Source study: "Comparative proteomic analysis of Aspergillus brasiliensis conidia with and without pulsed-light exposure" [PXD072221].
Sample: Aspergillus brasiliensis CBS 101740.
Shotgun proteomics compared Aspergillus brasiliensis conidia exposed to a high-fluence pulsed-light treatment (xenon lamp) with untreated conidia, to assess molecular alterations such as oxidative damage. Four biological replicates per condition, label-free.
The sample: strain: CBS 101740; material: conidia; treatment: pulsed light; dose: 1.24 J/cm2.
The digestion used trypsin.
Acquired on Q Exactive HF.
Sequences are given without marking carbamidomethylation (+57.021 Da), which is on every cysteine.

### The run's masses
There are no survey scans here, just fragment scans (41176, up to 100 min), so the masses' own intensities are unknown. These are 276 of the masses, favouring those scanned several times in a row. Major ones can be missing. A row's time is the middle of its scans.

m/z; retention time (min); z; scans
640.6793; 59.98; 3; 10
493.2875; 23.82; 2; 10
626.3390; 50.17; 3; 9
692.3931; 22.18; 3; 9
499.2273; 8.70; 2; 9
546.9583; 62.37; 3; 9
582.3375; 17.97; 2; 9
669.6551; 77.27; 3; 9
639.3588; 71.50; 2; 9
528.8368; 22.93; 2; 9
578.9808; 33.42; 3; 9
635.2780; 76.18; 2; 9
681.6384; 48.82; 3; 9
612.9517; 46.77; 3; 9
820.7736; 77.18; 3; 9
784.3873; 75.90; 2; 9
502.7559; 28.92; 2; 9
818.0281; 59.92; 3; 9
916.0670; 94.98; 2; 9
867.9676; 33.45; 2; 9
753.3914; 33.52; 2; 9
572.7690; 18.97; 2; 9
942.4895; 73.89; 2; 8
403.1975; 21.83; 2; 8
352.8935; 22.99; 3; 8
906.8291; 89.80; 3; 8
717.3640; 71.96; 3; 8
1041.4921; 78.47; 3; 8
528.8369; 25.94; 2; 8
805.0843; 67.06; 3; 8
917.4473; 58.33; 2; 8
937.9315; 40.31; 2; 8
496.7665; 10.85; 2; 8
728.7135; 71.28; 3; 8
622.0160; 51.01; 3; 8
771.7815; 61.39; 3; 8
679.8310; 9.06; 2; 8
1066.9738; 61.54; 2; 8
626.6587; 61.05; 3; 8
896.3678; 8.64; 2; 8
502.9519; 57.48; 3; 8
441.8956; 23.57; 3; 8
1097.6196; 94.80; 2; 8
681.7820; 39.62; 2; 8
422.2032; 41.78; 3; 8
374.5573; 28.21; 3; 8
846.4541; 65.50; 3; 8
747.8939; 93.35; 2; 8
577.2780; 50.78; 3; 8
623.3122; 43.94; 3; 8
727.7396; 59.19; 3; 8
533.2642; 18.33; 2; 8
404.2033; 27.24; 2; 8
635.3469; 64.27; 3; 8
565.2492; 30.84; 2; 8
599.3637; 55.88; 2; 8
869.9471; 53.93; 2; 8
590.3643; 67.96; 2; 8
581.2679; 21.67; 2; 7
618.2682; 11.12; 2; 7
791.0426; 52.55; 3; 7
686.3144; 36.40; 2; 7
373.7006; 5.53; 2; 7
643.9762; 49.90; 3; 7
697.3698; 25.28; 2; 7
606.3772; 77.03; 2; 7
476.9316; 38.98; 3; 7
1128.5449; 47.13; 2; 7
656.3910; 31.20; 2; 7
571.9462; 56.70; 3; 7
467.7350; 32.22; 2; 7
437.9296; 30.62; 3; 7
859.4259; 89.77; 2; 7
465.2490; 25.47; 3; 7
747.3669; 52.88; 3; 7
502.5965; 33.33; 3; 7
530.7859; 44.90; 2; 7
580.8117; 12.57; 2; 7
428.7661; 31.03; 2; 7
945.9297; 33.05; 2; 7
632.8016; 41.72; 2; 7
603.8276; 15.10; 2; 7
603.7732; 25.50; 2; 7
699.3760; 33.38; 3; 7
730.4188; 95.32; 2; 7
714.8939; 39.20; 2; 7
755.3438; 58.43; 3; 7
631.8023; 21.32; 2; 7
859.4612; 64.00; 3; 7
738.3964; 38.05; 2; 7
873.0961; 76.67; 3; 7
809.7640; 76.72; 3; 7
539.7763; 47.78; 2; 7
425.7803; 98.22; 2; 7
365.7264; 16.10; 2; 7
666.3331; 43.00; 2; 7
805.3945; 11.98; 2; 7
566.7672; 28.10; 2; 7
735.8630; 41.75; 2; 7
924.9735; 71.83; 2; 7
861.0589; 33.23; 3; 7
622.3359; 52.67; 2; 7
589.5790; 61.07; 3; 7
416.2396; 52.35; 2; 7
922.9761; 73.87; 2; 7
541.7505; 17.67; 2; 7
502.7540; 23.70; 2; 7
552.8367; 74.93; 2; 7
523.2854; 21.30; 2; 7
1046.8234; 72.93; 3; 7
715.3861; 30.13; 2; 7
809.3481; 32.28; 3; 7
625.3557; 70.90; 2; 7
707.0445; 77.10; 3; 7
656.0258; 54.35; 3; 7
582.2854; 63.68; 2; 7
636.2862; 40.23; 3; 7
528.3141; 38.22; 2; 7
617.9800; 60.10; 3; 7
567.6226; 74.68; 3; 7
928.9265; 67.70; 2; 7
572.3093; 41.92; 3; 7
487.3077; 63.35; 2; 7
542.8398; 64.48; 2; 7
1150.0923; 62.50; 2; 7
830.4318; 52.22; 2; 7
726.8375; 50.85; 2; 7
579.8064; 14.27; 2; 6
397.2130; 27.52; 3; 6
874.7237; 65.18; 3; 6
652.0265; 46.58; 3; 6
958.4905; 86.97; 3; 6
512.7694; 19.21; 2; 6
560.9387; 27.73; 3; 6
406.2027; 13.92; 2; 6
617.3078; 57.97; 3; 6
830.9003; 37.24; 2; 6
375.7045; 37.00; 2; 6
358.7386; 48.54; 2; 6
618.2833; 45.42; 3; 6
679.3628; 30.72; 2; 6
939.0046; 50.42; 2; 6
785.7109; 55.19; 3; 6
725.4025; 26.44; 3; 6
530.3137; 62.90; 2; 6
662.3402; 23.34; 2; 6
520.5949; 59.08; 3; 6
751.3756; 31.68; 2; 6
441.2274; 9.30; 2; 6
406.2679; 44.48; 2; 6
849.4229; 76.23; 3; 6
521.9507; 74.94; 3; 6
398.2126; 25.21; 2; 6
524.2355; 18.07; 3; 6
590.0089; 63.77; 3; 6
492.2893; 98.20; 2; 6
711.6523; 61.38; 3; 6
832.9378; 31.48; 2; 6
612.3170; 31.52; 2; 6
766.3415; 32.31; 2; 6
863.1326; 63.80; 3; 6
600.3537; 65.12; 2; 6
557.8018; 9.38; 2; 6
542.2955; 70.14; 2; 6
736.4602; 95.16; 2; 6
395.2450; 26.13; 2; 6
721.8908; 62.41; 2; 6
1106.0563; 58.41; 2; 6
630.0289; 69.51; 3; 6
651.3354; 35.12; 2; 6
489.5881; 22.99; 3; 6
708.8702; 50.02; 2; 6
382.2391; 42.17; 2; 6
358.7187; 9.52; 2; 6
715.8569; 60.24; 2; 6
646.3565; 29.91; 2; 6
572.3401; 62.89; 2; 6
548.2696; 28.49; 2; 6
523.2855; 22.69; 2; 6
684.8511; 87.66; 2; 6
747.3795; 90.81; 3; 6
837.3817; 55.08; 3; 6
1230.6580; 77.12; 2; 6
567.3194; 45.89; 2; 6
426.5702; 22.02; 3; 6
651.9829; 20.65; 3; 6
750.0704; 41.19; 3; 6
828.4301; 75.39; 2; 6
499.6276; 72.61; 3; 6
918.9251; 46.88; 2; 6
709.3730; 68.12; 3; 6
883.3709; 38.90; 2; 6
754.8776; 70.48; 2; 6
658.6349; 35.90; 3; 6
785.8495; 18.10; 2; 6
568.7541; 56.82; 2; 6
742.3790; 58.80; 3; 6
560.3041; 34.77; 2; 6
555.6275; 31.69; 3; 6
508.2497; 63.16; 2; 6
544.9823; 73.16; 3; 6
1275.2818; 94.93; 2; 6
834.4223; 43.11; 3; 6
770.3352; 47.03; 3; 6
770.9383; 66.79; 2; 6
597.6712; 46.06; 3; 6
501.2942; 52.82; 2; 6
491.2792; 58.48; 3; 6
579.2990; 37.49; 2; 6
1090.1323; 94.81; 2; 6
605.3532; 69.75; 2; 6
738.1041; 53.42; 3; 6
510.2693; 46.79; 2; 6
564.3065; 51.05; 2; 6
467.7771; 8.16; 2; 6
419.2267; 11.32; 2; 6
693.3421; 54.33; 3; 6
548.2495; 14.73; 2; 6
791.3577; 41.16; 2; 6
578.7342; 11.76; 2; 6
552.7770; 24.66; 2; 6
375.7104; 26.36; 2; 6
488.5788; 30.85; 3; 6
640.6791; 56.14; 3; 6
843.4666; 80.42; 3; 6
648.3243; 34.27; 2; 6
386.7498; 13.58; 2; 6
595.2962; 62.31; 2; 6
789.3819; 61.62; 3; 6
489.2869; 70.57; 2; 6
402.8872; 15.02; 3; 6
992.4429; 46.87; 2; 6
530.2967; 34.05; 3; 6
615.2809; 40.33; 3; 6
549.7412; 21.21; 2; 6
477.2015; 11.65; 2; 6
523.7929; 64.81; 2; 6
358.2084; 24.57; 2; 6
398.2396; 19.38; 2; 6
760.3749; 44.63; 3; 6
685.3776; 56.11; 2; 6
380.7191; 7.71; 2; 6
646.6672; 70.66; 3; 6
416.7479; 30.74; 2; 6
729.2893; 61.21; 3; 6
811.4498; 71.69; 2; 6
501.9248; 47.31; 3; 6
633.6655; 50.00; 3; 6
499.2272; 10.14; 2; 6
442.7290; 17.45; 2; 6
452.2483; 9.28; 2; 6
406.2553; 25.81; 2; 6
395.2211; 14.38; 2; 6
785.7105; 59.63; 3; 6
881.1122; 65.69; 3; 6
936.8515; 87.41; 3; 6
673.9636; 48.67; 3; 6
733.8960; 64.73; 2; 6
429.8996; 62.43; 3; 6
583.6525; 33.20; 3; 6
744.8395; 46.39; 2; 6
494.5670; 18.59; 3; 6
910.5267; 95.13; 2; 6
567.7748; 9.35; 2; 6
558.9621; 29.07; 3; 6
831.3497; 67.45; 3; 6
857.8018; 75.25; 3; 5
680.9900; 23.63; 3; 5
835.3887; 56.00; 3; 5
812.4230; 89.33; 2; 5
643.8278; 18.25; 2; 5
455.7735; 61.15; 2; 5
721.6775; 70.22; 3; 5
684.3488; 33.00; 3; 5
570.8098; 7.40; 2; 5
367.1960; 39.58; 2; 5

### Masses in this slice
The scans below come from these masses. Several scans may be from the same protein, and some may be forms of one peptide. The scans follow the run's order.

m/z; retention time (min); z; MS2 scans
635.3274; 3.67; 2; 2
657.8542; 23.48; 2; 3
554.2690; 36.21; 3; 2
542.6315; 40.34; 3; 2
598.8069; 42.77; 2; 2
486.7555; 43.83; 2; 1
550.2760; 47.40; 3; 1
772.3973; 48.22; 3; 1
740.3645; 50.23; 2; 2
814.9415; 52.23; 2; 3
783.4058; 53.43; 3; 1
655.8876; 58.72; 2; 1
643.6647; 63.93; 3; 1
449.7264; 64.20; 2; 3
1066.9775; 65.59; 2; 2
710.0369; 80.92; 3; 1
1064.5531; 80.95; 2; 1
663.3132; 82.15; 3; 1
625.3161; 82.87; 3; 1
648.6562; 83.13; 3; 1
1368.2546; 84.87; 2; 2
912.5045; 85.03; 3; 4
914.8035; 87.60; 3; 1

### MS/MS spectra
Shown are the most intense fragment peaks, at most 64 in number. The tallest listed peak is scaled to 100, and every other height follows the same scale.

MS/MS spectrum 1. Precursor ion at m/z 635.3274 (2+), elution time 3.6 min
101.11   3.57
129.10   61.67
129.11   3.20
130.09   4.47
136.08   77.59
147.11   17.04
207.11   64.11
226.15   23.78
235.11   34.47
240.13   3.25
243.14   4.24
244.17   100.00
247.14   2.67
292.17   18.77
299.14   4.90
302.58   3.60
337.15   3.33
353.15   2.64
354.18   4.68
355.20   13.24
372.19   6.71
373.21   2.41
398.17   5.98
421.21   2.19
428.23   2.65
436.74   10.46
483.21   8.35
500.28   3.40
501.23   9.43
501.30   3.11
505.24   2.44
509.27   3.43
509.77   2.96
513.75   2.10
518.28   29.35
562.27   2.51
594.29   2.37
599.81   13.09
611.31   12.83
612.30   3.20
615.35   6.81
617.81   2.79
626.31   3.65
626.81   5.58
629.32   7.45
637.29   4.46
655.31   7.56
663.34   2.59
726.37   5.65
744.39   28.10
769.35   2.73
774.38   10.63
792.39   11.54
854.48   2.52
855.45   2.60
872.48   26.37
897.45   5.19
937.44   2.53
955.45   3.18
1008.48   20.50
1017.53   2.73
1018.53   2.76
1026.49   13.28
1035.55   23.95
Peaks accounted for: 101.11: K immonium, 129.10: y1-H2O, 130.09: y1-NH3, 136.08: Y immonium, 147.11: y1, 207.11: a2, 226.15: y2-H2O, 235.11: b2, 243.14: int(NK), 244.17: y2, 292.17: int(YK), 354.18: int(KEN-H2O), 355.20: y3-H2O, 372.19: int(KEN), 373.21: y3, 398.17: b3, 421.21: int(YKE), 428.23: y7-NH3++, 436.74: y7++, 501.23: int(ENKE), 501.30: y4, 509.27: y8-H2O++, 509.77: y8-NH3++, 513.75: b8++, 518.28: y8++, 562.27: b9++, 599.81: y9++, 615.35: y5, 626.81: precursor-NH3++, 637.29: b5-H2O, 655.31: b5, 726.37: y6-H2O, 744.39: y6, 769.35: b6, 854.48: y7-H2O, 855.45: y7-NH3, 872.48: y7, 897.45: b7, 1008.48: b8-H2O, 1017.53: y8-H2O, 1018.53: y8-NH3, 1026.49: b8, 1035.55: y8
Best hit: AYYKENKEPK (99%)
Source protein: Phosphatidylserine decarboxylase (ASPBRDRAFT_49221, A0A1L9U396)

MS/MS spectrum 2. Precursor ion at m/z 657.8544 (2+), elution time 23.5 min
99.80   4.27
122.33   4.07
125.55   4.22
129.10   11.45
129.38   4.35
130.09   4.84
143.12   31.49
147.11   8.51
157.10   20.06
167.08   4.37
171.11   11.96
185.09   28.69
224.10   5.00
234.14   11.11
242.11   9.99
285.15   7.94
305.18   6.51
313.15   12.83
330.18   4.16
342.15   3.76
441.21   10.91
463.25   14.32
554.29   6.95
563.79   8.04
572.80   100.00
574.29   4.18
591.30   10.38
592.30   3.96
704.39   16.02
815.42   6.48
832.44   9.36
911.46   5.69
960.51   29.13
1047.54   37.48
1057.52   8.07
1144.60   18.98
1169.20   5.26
Peaks accounted for: 129.10: y1-H2O, 130.09: y1-NH3, 143.12: a2, 147.11: y1, 157.10: int(PS-CO), 167.08: int(PS-H2O), 171.11: b2, 185.09: int(PS), 224.10: int(PSG-H2O), 234.14: y2, 242.11: int(PSG), 305.18: y3, 313.15: int(PSGA), 441.21: int(PSGAQ), 463.25: y5, 554.29: int(PSGAQL), 563.79: y12-H2O++, 572.80: y12++, 574.29: y6-NH3, 591.30: y6, 704.39: y7, 815.42: y8-NH3, 832.44: y8, 960.51: y10, 1047.54: y11, 1144.60: y12
Best hit: AVPSGAQLQSAASK (99%)
Source protein: Cytochrome b-c1 complex subunit 2, mitochondrial (ASPBRDRAFT_56991, A0A1L9UC73)

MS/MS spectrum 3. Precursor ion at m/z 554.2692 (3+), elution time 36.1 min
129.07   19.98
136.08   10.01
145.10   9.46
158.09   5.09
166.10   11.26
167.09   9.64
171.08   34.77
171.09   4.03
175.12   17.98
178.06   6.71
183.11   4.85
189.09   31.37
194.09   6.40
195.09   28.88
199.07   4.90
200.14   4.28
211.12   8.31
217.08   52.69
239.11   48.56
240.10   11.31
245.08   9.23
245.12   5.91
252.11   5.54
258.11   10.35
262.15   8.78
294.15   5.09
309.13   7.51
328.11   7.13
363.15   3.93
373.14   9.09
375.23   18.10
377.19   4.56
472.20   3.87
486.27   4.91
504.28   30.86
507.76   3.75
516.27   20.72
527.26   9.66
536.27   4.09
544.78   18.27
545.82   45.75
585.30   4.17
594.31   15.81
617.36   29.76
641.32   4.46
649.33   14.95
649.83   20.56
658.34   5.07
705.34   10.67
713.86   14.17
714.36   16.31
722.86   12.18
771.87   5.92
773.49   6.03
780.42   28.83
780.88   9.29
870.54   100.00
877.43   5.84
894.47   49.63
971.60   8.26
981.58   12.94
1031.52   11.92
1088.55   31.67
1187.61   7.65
Peaks accounted for: none made
Best hit: no confident match

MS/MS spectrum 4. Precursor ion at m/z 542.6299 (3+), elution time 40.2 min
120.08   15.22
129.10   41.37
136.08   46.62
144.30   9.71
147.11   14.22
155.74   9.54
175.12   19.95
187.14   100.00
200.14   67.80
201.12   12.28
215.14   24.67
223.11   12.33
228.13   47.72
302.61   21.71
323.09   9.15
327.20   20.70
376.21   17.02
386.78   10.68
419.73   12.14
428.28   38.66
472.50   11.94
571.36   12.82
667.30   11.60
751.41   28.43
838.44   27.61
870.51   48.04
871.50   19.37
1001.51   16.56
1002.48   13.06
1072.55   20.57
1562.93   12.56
Peaks accounted for: 136.08: Y immonium, 175.12: y1, 200.14: a2, 228.13: b2, 327.20: b3, 376.21: y7++, 419.73: y8++, 751.41: y7, 838.44: y8, 1001.51: y9, 1072.55: y10
Best hit: NIVVQAYSPLAHGTR (99%)
Source protein: D-xylose reductase [NAD(P)H] (ASPBRDRAFT_45858, A0A1L9UCW6)

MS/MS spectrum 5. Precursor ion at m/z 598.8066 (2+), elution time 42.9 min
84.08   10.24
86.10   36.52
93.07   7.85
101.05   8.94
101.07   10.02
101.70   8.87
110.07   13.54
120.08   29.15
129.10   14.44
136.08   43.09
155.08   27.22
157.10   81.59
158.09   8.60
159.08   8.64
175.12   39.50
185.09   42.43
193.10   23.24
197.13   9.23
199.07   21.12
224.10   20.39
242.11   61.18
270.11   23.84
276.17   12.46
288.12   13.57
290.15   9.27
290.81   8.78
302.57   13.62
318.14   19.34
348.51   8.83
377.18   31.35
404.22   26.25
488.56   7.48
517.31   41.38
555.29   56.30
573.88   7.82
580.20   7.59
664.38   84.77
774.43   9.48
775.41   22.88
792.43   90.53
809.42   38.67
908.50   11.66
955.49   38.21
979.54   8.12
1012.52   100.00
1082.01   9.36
Peaks accounted for: 86.10: L/I immonium, 101.07: Q immonium, 120.08: F immonium, 136.08: Y immonium, 155.08: int(PG), 157.10: a2, 158.09: y1-NH3, 175.12: y1, 185.09: b2, 224.10: b3-H2O, 242.11: b3, 276.17: y2, 318.14: int(PGY), 404.22: y3, 517.31: y4, 555.29: y9++, 664.38: y5, 774.43: y6-H2O, 775.41: y6-NH3, 792.43: y6, 955.49: y7, 1012.52: y8
Best hit: SPGYQFLQTR (99%)
Source protein: Phosphatidylserine decarboxylase (ASPBRDRAFT_49221, A0A1L9U396)

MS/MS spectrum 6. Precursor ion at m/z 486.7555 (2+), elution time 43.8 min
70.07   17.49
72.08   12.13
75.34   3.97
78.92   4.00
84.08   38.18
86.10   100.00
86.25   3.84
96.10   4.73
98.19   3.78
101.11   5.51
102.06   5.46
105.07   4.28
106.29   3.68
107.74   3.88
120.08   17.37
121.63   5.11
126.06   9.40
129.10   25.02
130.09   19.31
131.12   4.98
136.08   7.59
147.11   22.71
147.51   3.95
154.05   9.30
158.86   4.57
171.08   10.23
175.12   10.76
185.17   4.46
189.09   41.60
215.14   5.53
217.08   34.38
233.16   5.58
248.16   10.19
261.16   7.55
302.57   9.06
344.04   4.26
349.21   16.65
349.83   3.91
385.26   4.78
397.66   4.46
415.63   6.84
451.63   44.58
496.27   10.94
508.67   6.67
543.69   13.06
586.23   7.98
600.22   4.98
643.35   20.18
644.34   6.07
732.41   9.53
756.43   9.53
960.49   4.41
Peaks accounted for: 84.08: K-NH3 immonium, 86.10: L/I immonium, 101.11: K immonium, 102.06: E immonium, 120.08: F immonium, 129.10: y1-H2O, 130.09: y1-NH3, 147.11: y1, 189.09: a2, 217.08: b2, 233.16: int(IF-CO), 248.16: y2, 261.16: int(IF), 349.21: y3, 496.27: y4, 643.35: y5, 756.43: y6
Best hit: SEIFFTTK (99%)
Source protein: D-xylose reductase [NAD(P)H] (ASPBRDRAFT_45858, A0A1L9UCW6)

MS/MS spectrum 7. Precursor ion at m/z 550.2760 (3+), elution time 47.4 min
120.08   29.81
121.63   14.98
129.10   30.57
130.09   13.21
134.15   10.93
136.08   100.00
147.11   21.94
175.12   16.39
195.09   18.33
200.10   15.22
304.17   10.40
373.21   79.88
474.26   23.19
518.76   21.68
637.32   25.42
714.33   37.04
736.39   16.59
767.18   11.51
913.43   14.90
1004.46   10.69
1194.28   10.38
Peaks accounted for: 129.10: y1-H2O, 130.09: y1-NH3, 136.08: Y immonium, 147.11: y1, 195.09: b2, 200.10: int(AQ), 373.21: y3, 474.26: y4, 637.32: y5, 714.33: b6, 736.39: y6, 913.43: b8
Best hit: HGIWGYAQVYTPEK (99%)
Source protein: EthD domain-containing protein (ASPBRDRAFT_164061, A0A1L9U3Z6)

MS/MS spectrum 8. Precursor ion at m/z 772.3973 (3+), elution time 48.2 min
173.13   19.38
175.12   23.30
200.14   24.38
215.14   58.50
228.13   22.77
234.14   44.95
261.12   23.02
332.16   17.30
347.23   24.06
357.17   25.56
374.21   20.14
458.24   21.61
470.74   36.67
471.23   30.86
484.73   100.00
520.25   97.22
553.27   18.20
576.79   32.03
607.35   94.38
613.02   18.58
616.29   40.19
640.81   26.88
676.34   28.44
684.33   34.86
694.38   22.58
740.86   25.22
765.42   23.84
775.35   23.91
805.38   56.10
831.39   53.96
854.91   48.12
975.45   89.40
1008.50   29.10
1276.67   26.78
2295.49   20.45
Peaks accounted for: 234.14: y2, 261.12: int(PY), 347.23: y3, 374.21: int(PYI), 458.24: b4, 484.73: b8++, 520.25: b9++, 576.79: b10++, 607.35: y5, 640.81: b11++, 676.34: b12++, 684.33: b6, 740.86: b13++, 805.38: b14++, 831.39: b7, 854.91: b15++, 1276.67: y11
Best hit: VSRDPEFHALQAEEVPYISK (99%)
Source protein: EthD domain-containing protein (ASPBRDRAFT_164061, A0A1L9U3Z6)

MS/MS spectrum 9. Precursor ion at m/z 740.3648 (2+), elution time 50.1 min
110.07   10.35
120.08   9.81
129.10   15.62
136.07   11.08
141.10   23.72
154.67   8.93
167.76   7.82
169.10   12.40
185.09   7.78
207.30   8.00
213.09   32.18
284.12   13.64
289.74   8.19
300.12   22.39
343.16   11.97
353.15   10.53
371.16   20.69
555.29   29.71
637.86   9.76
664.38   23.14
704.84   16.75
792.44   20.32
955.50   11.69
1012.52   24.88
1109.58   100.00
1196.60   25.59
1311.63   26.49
Relative to scan 5, the neutral mass is about 283.12 Da heavier. The peaks in common include scan 5's y5, y6, y7, y8 and y9++.
Peaks accounted for: 120.08: F immonium, 136.07: Y immonium, 141.10: a2, 169.10: b2, 185.09: int(SP), 213.09: int(PD), 284.12: b3, 300.12: int(PDS), 343.16: a4, 353.15: b4-H2O, 371.16: b4, 555.29: y9++, 664.38: y5, 704.84: y12++, 792.44: y6, 955.50: y7, 1012.52: y8, 1109.58: y9, 1196.60: y10, 1311.63: y11
Best hit: APDSPGYQFLQTR (99%)
Source protein: Phosphatidylserine decarboxylase (ASPBRDRAFT_49221, A0A1L9U396)

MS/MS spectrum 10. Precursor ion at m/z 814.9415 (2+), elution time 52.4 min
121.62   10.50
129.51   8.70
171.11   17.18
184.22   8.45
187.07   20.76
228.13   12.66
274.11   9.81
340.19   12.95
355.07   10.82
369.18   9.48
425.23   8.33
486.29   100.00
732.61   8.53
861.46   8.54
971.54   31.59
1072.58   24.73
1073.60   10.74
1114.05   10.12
Peaks accounted for: 171.11: b2, 187.07: int(GE), 228.13: b3, 274.11: int(GES), 340.19: int(PLE), 486.29: y4, 971.54: y9, 1072.58: y10
Best hit: GLGESITPSTTVPLEK (90%)
Source protein: Cytochrome b-c1 complex subunit 2, mitochondrial (ASPBRDRAFT_56991, A0A1L9UC73)

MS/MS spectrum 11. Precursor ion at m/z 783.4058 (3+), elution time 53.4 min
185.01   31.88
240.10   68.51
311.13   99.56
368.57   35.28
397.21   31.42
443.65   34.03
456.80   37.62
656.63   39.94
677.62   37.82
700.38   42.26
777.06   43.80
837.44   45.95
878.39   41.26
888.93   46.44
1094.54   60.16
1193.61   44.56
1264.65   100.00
Peaks accounted for: 240.10: b2-NH3, 311.13: b3-NH3, 700.38: y6, 777.06: precursor-H2O+++, 837.44: y7, 1094.54: y10, 1193.61: y11, 1264.65: y12
Best hit: QQALAANSEAVAVDAAHAVAFHR via the M+1 peak (60%)
Source protein: Cytochrome b-c1 complex subunit 2, mitochondrial (ASPBRDRAFT_56991, A0A1L9UC73), if the peptide is right

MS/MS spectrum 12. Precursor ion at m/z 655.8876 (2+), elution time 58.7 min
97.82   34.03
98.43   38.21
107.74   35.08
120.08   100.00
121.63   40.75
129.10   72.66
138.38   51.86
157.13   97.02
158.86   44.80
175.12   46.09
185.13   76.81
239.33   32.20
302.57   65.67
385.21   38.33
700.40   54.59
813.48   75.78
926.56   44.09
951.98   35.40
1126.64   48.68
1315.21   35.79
Peaks accounted for: 157.13: a2, 175.12: y1, 185.13: b2, 385.21: b4, 700.40: y6, 813.48: y7, 926.56: y8, 1126.64: y10
Best hit: AIAEIITPVVER (90%)
Source protein: General negative regulator of transcription subunit 1 (ASPBRDRAFT_30296, A0A1L9UK13)

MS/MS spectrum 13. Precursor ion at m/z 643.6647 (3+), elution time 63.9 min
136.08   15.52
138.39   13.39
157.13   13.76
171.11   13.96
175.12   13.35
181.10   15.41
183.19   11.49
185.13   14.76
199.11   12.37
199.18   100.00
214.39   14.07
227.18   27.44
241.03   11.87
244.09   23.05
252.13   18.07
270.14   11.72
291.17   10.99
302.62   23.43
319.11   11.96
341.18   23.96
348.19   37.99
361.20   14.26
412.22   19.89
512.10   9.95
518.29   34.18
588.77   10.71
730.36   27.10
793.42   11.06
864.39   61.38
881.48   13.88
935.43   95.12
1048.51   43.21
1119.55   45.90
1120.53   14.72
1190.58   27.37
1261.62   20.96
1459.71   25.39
Peaks accounted for: none made
Best hit: none found

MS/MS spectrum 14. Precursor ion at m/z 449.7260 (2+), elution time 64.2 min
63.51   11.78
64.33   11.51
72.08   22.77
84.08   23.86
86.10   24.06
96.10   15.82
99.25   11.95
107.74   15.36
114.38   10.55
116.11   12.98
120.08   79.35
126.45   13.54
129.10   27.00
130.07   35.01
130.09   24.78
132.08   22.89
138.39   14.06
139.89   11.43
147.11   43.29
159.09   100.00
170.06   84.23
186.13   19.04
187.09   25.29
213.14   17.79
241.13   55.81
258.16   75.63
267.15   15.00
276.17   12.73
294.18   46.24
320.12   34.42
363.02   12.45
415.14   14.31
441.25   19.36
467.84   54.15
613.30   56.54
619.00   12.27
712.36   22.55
Peaks accounted for: 72.08: V immonium, 84.08: K-NH3 immonium, 120.08: F immonium, 129.10: y1-H2O, 130.09: y1-NH3, 147.11: y1, 159.09: W immonium, 258.16: a2, 276.17: y2-H2O, 294.18: y2, 320.12: int(GDF), 441.25: y3, 613.30: y5, 712.36: y6
Best hit: WVGDFFK (99%)
Source protein: Cytochrome b-c1 complex subunit 2, mitochondrial (ASPBRDRAFT_56991, A0A1L9UC73)

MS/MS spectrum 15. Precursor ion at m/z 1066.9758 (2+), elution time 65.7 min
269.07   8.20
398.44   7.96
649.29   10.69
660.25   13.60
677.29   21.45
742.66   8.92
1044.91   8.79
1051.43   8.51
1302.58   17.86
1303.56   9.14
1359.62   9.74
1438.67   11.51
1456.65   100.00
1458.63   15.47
Peaks accounted for: none made
Best hit: no confident match

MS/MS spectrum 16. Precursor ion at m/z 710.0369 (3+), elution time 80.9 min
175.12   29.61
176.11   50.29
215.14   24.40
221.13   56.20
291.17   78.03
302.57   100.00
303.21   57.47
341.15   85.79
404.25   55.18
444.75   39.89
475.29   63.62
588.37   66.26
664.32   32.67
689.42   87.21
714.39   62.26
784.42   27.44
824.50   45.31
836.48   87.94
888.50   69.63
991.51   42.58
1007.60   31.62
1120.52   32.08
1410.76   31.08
Peaks accounted for: 291.17: y3, 404.25: y4, 475.29: y5, 588.37: y6, 689.42: y7, 836.48: y8
Best hit: ASTQNLAYSDAGLFTIALSGK (90%)
Source protein: Cytochrome b-c1 complex subunit 2, mitochondrial (ASPBRDRAFT_56991, A0A1L9UC73)

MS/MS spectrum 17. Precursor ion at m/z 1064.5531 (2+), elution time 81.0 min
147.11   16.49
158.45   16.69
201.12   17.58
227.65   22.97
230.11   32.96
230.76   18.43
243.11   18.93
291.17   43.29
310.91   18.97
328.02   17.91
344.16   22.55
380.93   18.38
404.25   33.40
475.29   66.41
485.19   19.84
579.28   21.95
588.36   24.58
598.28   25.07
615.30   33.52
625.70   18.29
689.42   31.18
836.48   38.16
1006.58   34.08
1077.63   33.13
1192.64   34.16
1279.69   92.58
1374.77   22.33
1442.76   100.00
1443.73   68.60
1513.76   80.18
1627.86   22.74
The same neutral mass as scan 16, in a different charge state and at about the same time. The peaks in common include that scan's y3, y4, y5, y6, y7 and y8.
Peaks accounted for: 147.11: y1, 201.12: int(LS), 230.11: int(TQ), 243.11: int(QN), 291.17: y3, 344.16: int(TQN), 404.25: y4, 475.29: y5, 588.36: y6, 598.28: b6-NH3, 615.30: b6, 689.42: y7, 836.48: y8, 1006.58: y10, 1077.63: y11, 1192.64: y12, 1279.69: y13, 1442.76: y14, 1513.76: y15
Best hit: ASTQNLAYSDAGLFTIALSGK (99%)
Source protein: Cytochrome b-c1 complex subunit 2, mitochondrial (ASPBRDRAFT_56991, A0A1L9UC73)

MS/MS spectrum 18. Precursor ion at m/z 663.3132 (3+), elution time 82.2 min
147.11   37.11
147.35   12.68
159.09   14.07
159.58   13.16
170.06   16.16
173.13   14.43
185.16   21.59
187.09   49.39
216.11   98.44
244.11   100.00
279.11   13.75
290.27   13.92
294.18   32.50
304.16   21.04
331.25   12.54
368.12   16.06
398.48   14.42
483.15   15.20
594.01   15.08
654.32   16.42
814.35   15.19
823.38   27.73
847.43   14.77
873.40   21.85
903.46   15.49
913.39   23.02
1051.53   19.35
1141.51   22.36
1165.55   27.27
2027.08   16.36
Peaks accounted for: 147.11: y1, 159.09: W immonium, 216.11: a2, 244.11: b2, 294.18: y2, 368.12: int(DDH), 483.15: int(DDHD), 823.38: b7, 903.46: y7, 1165.55: y9
Best hit: GWVIDDHDFAVEFYFK (90%)
Source protein: EthD domain-containing protein (ASPBRDRAFT_164061, A0A1L9U3Z6)

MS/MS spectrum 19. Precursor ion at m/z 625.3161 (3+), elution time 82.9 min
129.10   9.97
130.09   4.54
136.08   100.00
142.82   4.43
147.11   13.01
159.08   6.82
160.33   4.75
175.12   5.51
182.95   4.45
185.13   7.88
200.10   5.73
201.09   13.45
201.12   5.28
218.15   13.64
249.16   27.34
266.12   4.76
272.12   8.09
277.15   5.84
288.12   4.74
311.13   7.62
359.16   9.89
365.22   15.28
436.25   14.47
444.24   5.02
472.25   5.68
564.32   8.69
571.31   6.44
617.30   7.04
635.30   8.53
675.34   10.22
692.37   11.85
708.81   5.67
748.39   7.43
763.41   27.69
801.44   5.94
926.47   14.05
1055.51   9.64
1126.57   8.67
Peaks accounted for: 129.10: y1-H2O, 130.09: y1-NH3, 136.08: Y immonium, 147.11: y1, 159.08: int(SA), 185.13: int(AL), 200.10: int(AQ), 201.09: int(AE), 201.12: y2-NH3, 218.15: y2, 249.16: a2, 272.12: int(AEA), 277.15: b2, 288.12: int(SAE), 359.16: int(SAEA), 365.22: y3, 436.25: y4, 564.32: y5, 617.30: b6-H2O, 635.30: b6, 675.34: y6-NH3, 692.37: y6, 748.39: b7, 763.41: y7, 926.47: y8, 1055.51: y9
Best hit: YLSAEALAEYAQQAFAK (99%)
Source protein: Cytochrome b-c1 complex subunit 2, mitochondrial (ASPBRDRAFT_56991, A0A1L9UC73)

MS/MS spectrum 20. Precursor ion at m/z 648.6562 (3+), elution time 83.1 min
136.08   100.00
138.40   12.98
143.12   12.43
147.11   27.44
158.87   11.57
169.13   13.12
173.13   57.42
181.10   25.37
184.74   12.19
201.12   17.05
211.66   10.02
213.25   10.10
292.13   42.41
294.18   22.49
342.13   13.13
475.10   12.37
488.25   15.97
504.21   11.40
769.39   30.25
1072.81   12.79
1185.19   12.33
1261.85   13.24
Peaks accounted for: 136.08: Y immonium, 147.11: y1, 292.13: b2, 294.18: y2, 488.25: b4, 504.21: int(PGFSD), 769.39: y6
Best hit: YQPVPGFSDALEQFAFK (90%)
Source protein: Cytochrome b-c1 complex subunit 2, mitochondrial (ASPBRDRAFT_56991, A0A1L9UC73)

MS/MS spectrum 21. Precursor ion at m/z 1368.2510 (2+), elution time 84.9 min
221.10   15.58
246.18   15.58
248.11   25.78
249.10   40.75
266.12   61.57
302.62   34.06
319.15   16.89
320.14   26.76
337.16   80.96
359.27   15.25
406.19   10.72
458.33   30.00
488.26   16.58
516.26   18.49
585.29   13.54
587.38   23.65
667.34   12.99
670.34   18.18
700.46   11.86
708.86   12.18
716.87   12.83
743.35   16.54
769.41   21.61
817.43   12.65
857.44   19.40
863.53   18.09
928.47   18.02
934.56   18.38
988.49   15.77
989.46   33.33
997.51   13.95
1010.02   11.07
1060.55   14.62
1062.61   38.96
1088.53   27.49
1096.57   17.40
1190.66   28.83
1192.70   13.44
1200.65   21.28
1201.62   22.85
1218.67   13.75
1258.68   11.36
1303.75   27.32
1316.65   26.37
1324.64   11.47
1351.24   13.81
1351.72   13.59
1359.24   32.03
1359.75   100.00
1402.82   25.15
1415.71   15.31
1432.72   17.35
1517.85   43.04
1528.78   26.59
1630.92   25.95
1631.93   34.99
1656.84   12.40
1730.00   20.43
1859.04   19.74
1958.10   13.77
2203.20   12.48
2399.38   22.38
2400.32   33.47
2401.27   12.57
Peaks accounted for: 246.18: y2, 248.11: b2-H2O, 249.10: b2-NH3, 266.12: b2, 319.15: b3-H2O, 320.14: b3-NH3, 337.16: b3, 359.27: y3, 406.19: int(YLE), 458.33: y4, 516.26: b5-NH3, 587.38: y5, 667.34: b13++, 700.46: y6, 716.87: b14++, 857.44: b17-NH3++, 863.53: y7, 928.47: b19-NH3++, 934.56: y8, 988.49: b10-H2O, 989.46: b10-NH3, 1010.02: b20-NH3++, 1062.61: y10, 1088.53: b11-NH3, 1190.66: y11, 1200.65: b12-H2O, 1201.62: b12-NH3, 1218.67: b12, 1303.75: y12, 1316.65: b13-NH3, 1359.24: precursor-H2O++, 1359.75: precursor-NH3++, 1402.82: y13, 1415.71: b14-NH3, 1432.72: b14, 1517.85: y14, 1528.78: b15-NH3, 1630.92: y15, 1631.93: y15 isotope, 1656.84: b16-NH3, 1730.00: y16, 1859.04: y17, 1958.10: y18, 2203.20: y21, 2399.38: y23
Best hit: QHAPVSGTVEVIDVIQGAAYLEVLVK (99%)
Source protein: Phosphatidylserine decarboxylase (ASPBRDRAFT_49221, A0A1L9U396)

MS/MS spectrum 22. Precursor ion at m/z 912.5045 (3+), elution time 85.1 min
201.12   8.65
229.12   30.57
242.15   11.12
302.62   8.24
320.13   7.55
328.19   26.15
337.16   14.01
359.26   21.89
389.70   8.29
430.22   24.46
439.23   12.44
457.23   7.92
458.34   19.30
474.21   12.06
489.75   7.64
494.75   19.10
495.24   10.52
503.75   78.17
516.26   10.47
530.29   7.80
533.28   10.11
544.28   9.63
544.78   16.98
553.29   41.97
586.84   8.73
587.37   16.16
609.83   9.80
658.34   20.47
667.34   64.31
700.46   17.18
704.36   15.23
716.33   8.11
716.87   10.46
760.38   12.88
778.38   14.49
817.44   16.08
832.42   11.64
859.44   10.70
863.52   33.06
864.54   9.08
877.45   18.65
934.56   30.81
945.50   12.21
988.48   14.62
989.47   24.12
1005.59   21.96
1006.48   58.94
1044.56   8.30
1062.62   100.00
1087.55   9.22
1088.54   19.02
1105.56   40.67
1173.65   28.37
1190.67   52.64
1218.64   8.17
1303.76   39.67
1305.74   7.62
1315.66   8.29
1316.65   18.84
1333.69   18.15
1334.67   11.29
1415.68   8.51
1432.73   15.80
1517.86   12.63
Same neutral mass as scan 21, in a different charge state and at about the same time. Shared peaks include that scan's y5, y6, y7, y8, y10, y11, y12 and y14.
Peaks accounted for: 201.12: int(TV), 229.12: int(VE), 242.15: int(IQ), 320.13: b3-NH3, 328.19: int(VEV), 337.16: b3, 359.26: y3, 389.70: b8++, 430.22: b9-H2O++, 439.23: b9++, 457.23: int(EVID), 458.34: y4, 494.75: b10-H2O++, 495.24: b10-NH3++, 503.75: b10++, 516.26: b5-NH3, 533.28: b5, 544.28: b11-H2O++, 553.29: b11++, 586.84: y11-H2O++, 587.37: y5, 609.83: b12++, 658.34: b13-H2O++, 667.34: b13++, 700.46: y6, 716.87: b14++, 760.38: b8-H2O, 778.38: b8, 859.44: b9-H2O, 863.52: y7, 877.45: b9, 934.56: y8, 988.48: b10-H2O, 989.47: b10-NH3, 1005.59: y9, 1006.48: b10, 1062.62: y10, 1087.55: b11-H2O, 1088.54: b11-NH3, 1105.56: b11, 1173.65: y11-NH3, 1190.67: y11, 1218.64: b12, 1303.76: y12, 1315.66: b13-H2O, 1316.65: b13-NH3, 1333.69: b13, 1432.73: b14, 1517.86: y14
Best hit: QHAPVSGTVEVIDVIQGAAYLEVLVK (99%)
Source protein: Phosphatidylserine decarboxylase (ASPBRDRAFT_49221, A0A1L9U396)

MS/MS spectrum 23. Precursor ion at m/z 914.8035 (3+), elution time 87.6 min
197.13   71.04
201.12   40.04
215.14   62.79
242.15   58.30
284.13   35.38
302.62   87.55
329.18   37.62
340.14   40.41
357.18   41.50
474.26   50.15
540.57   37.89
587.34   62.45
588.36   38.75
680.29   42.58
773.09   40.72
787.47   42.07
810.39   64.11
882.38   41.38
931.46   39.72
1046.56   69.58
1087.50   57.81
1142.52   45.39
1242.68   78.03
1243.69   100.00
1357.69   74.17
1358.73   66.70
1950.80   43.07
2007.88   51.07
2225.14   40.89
Peaks accounted for: 197.13: int(PV), 201.12: y2-NH3, 242.15: b2, 329.18: a3, 340.14: b3-NH3, 357.18: b3, 474.26: y4, 587.34: y5, 680.29: b6-H2O, 787.47: y7, 1046.56: y9, 1142.52: b10, 1242.68: y11, 1243.69: y11 isotope, 1357.69: y12
Best hit: IQN(+0.98)DPEIMSILQDPVMQSILQQAK via the M+2 peak (80%); else IQNDPEIMSILQ(+0.98)DPVMQSILQQAK via the M+2 peak (5%)
Source protein: STI1 domain-containing protein (ASPBRDRAFT_420389, A0A1L9U4F9)

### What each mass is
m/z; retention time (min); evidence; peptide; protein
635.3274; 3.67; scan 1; AYYKENKEPK; Phosphatidylserine decarboxylase (A0A1L9U396)
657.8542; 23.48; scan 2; AVPSGAQLQSAASK; Cytochrome b-c1 complex subunit 2, mitochondrial (A0A1L9UC73)
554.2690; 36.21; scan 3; unlabelled; -
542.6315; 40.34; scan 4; NIVVQAYSPLAHGTR; D-xylose reductase [NAD(P)H] (A0A1L9UCW6)
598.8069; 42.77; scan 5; SPGYQFLQTR; Phosphatidylserine decarboxylase (A0A1L9U396)
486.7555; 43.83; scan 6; SEIFFTTK; D-xylose reductase [NAD(P)H] (A0A1L9UCW6)
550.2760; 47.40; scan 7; HGIWGYAQVYTPEK; EthD domain-containing protein (A0A1L9U3Z6)
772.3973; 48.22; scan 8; VSRDPEFHALQAEEVPYISK; EthD domain-containing protein (A0A1L9U3Z6)
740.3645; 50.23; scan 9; APDSPGYQFLQTR; Phosphatidylserine decarboxylase (A0A1L9U396)
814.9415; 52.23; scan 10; GLGESITPSTTVPLEK; Cytochrome b-c1 complex subunit 2, mitochondrial (A0A1L9UC73)
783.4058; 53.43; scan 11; QQALAANSEAVAVDAAHAVAFHR via the M+1 peak (uncertain); Cytochrome b-c1 complex subunit 2, mitochondrial (A0A1L9UC73), if the peptide is right
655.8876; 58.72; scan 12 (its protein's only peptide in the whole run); AIAEIITPVVER; General negative regulator of transcription subunit 1 (A0A1L9UK13) (rests on one peptide)
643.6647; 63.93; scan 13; unlabelled; -
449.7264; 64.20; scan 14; WVGDFFK; Cytochrome b-c1 complex subunit 2, mitochondrial (A0A1L9UC73)
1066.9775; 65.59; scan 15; unlabelled; -
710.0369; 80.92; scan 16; ASTQNLAYSDAGLFTIALSGK; Cytochrome b-c1 complex subunit 2, mitochondrial (A0A1L9UC73)
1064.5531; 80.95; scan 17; ASTQNLAYSDAGLFTIALSGK; Cytochrome b-c1 complex subunit 2, mitochondrial (A0A1L9UC73)
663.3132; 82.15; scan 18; GWVIDDHDFAVEFYFK; EthD domain-containing protein (A0A1L9U3Z6)
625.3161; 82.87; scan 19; YLSAEALAEYAQQAFAK; Cytochrome b-c1 complex subunit 2, mitochondrial (A0A1L9UC73)
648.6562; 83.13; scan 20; YQPVPGFSDALEQFAFK; Cytochrome b-c1 complex subunit 2, mitochondrial (A0A1L9UC73)
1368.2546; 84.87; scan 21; QHAPVSGTVEVIDVIQGAAYLEVLVK; Phosphatidylserine decarboxylase (A0A1L9U396)
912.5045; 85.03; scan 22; QHAPVSGTVEVIDVIQGAAYLEVLVK; Phosphatidylserine decarboxylase (A0A1L9U396)
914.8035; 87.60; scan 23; IQN(+0.98)DPEIMSILQDPVMQSILQQAK via the M+2 peak (uncertain); STI1 domain-containing protein (A0A1L9U4F9)

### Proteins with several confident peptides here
- Scans 1, 5, 9, 21 and 22: 4 peptides of Phosphatidylserine decarboxylase (ASPBRDRAFT_49221, A0A1L9U396). These scans cover residues 263-288, 319-331 and 417-426 of its 437 residues.
- Scans 2, 10, 14, 16, 17, 19 and 20: 6 peptides of Cytochrome b-c1 complex subunit 2, mitochondrial (ASPBRDRAFT_56991, A0A1L9UC73). These scans cover residues 73-89, 186-218, 236-256 and 325-345 of its 459 residues. Scan 11 may belong here too.
- Scans 4 and 6: 2 peptides of D-xylose reductase [NAD(P)H] (ASPBRDRAFT_45858, A0A1L9UCW6). These scans cover residues 73-80 and 190-204 of its 282 residues.
- Scans 7, 8 and 18: 3 peptides of EthD domain-containing protein (ASPBRDRAFT_164061, A0A1L9U3Z6). These scans cover residues 46-59, 74-89 and 97-116 of its 171 residues.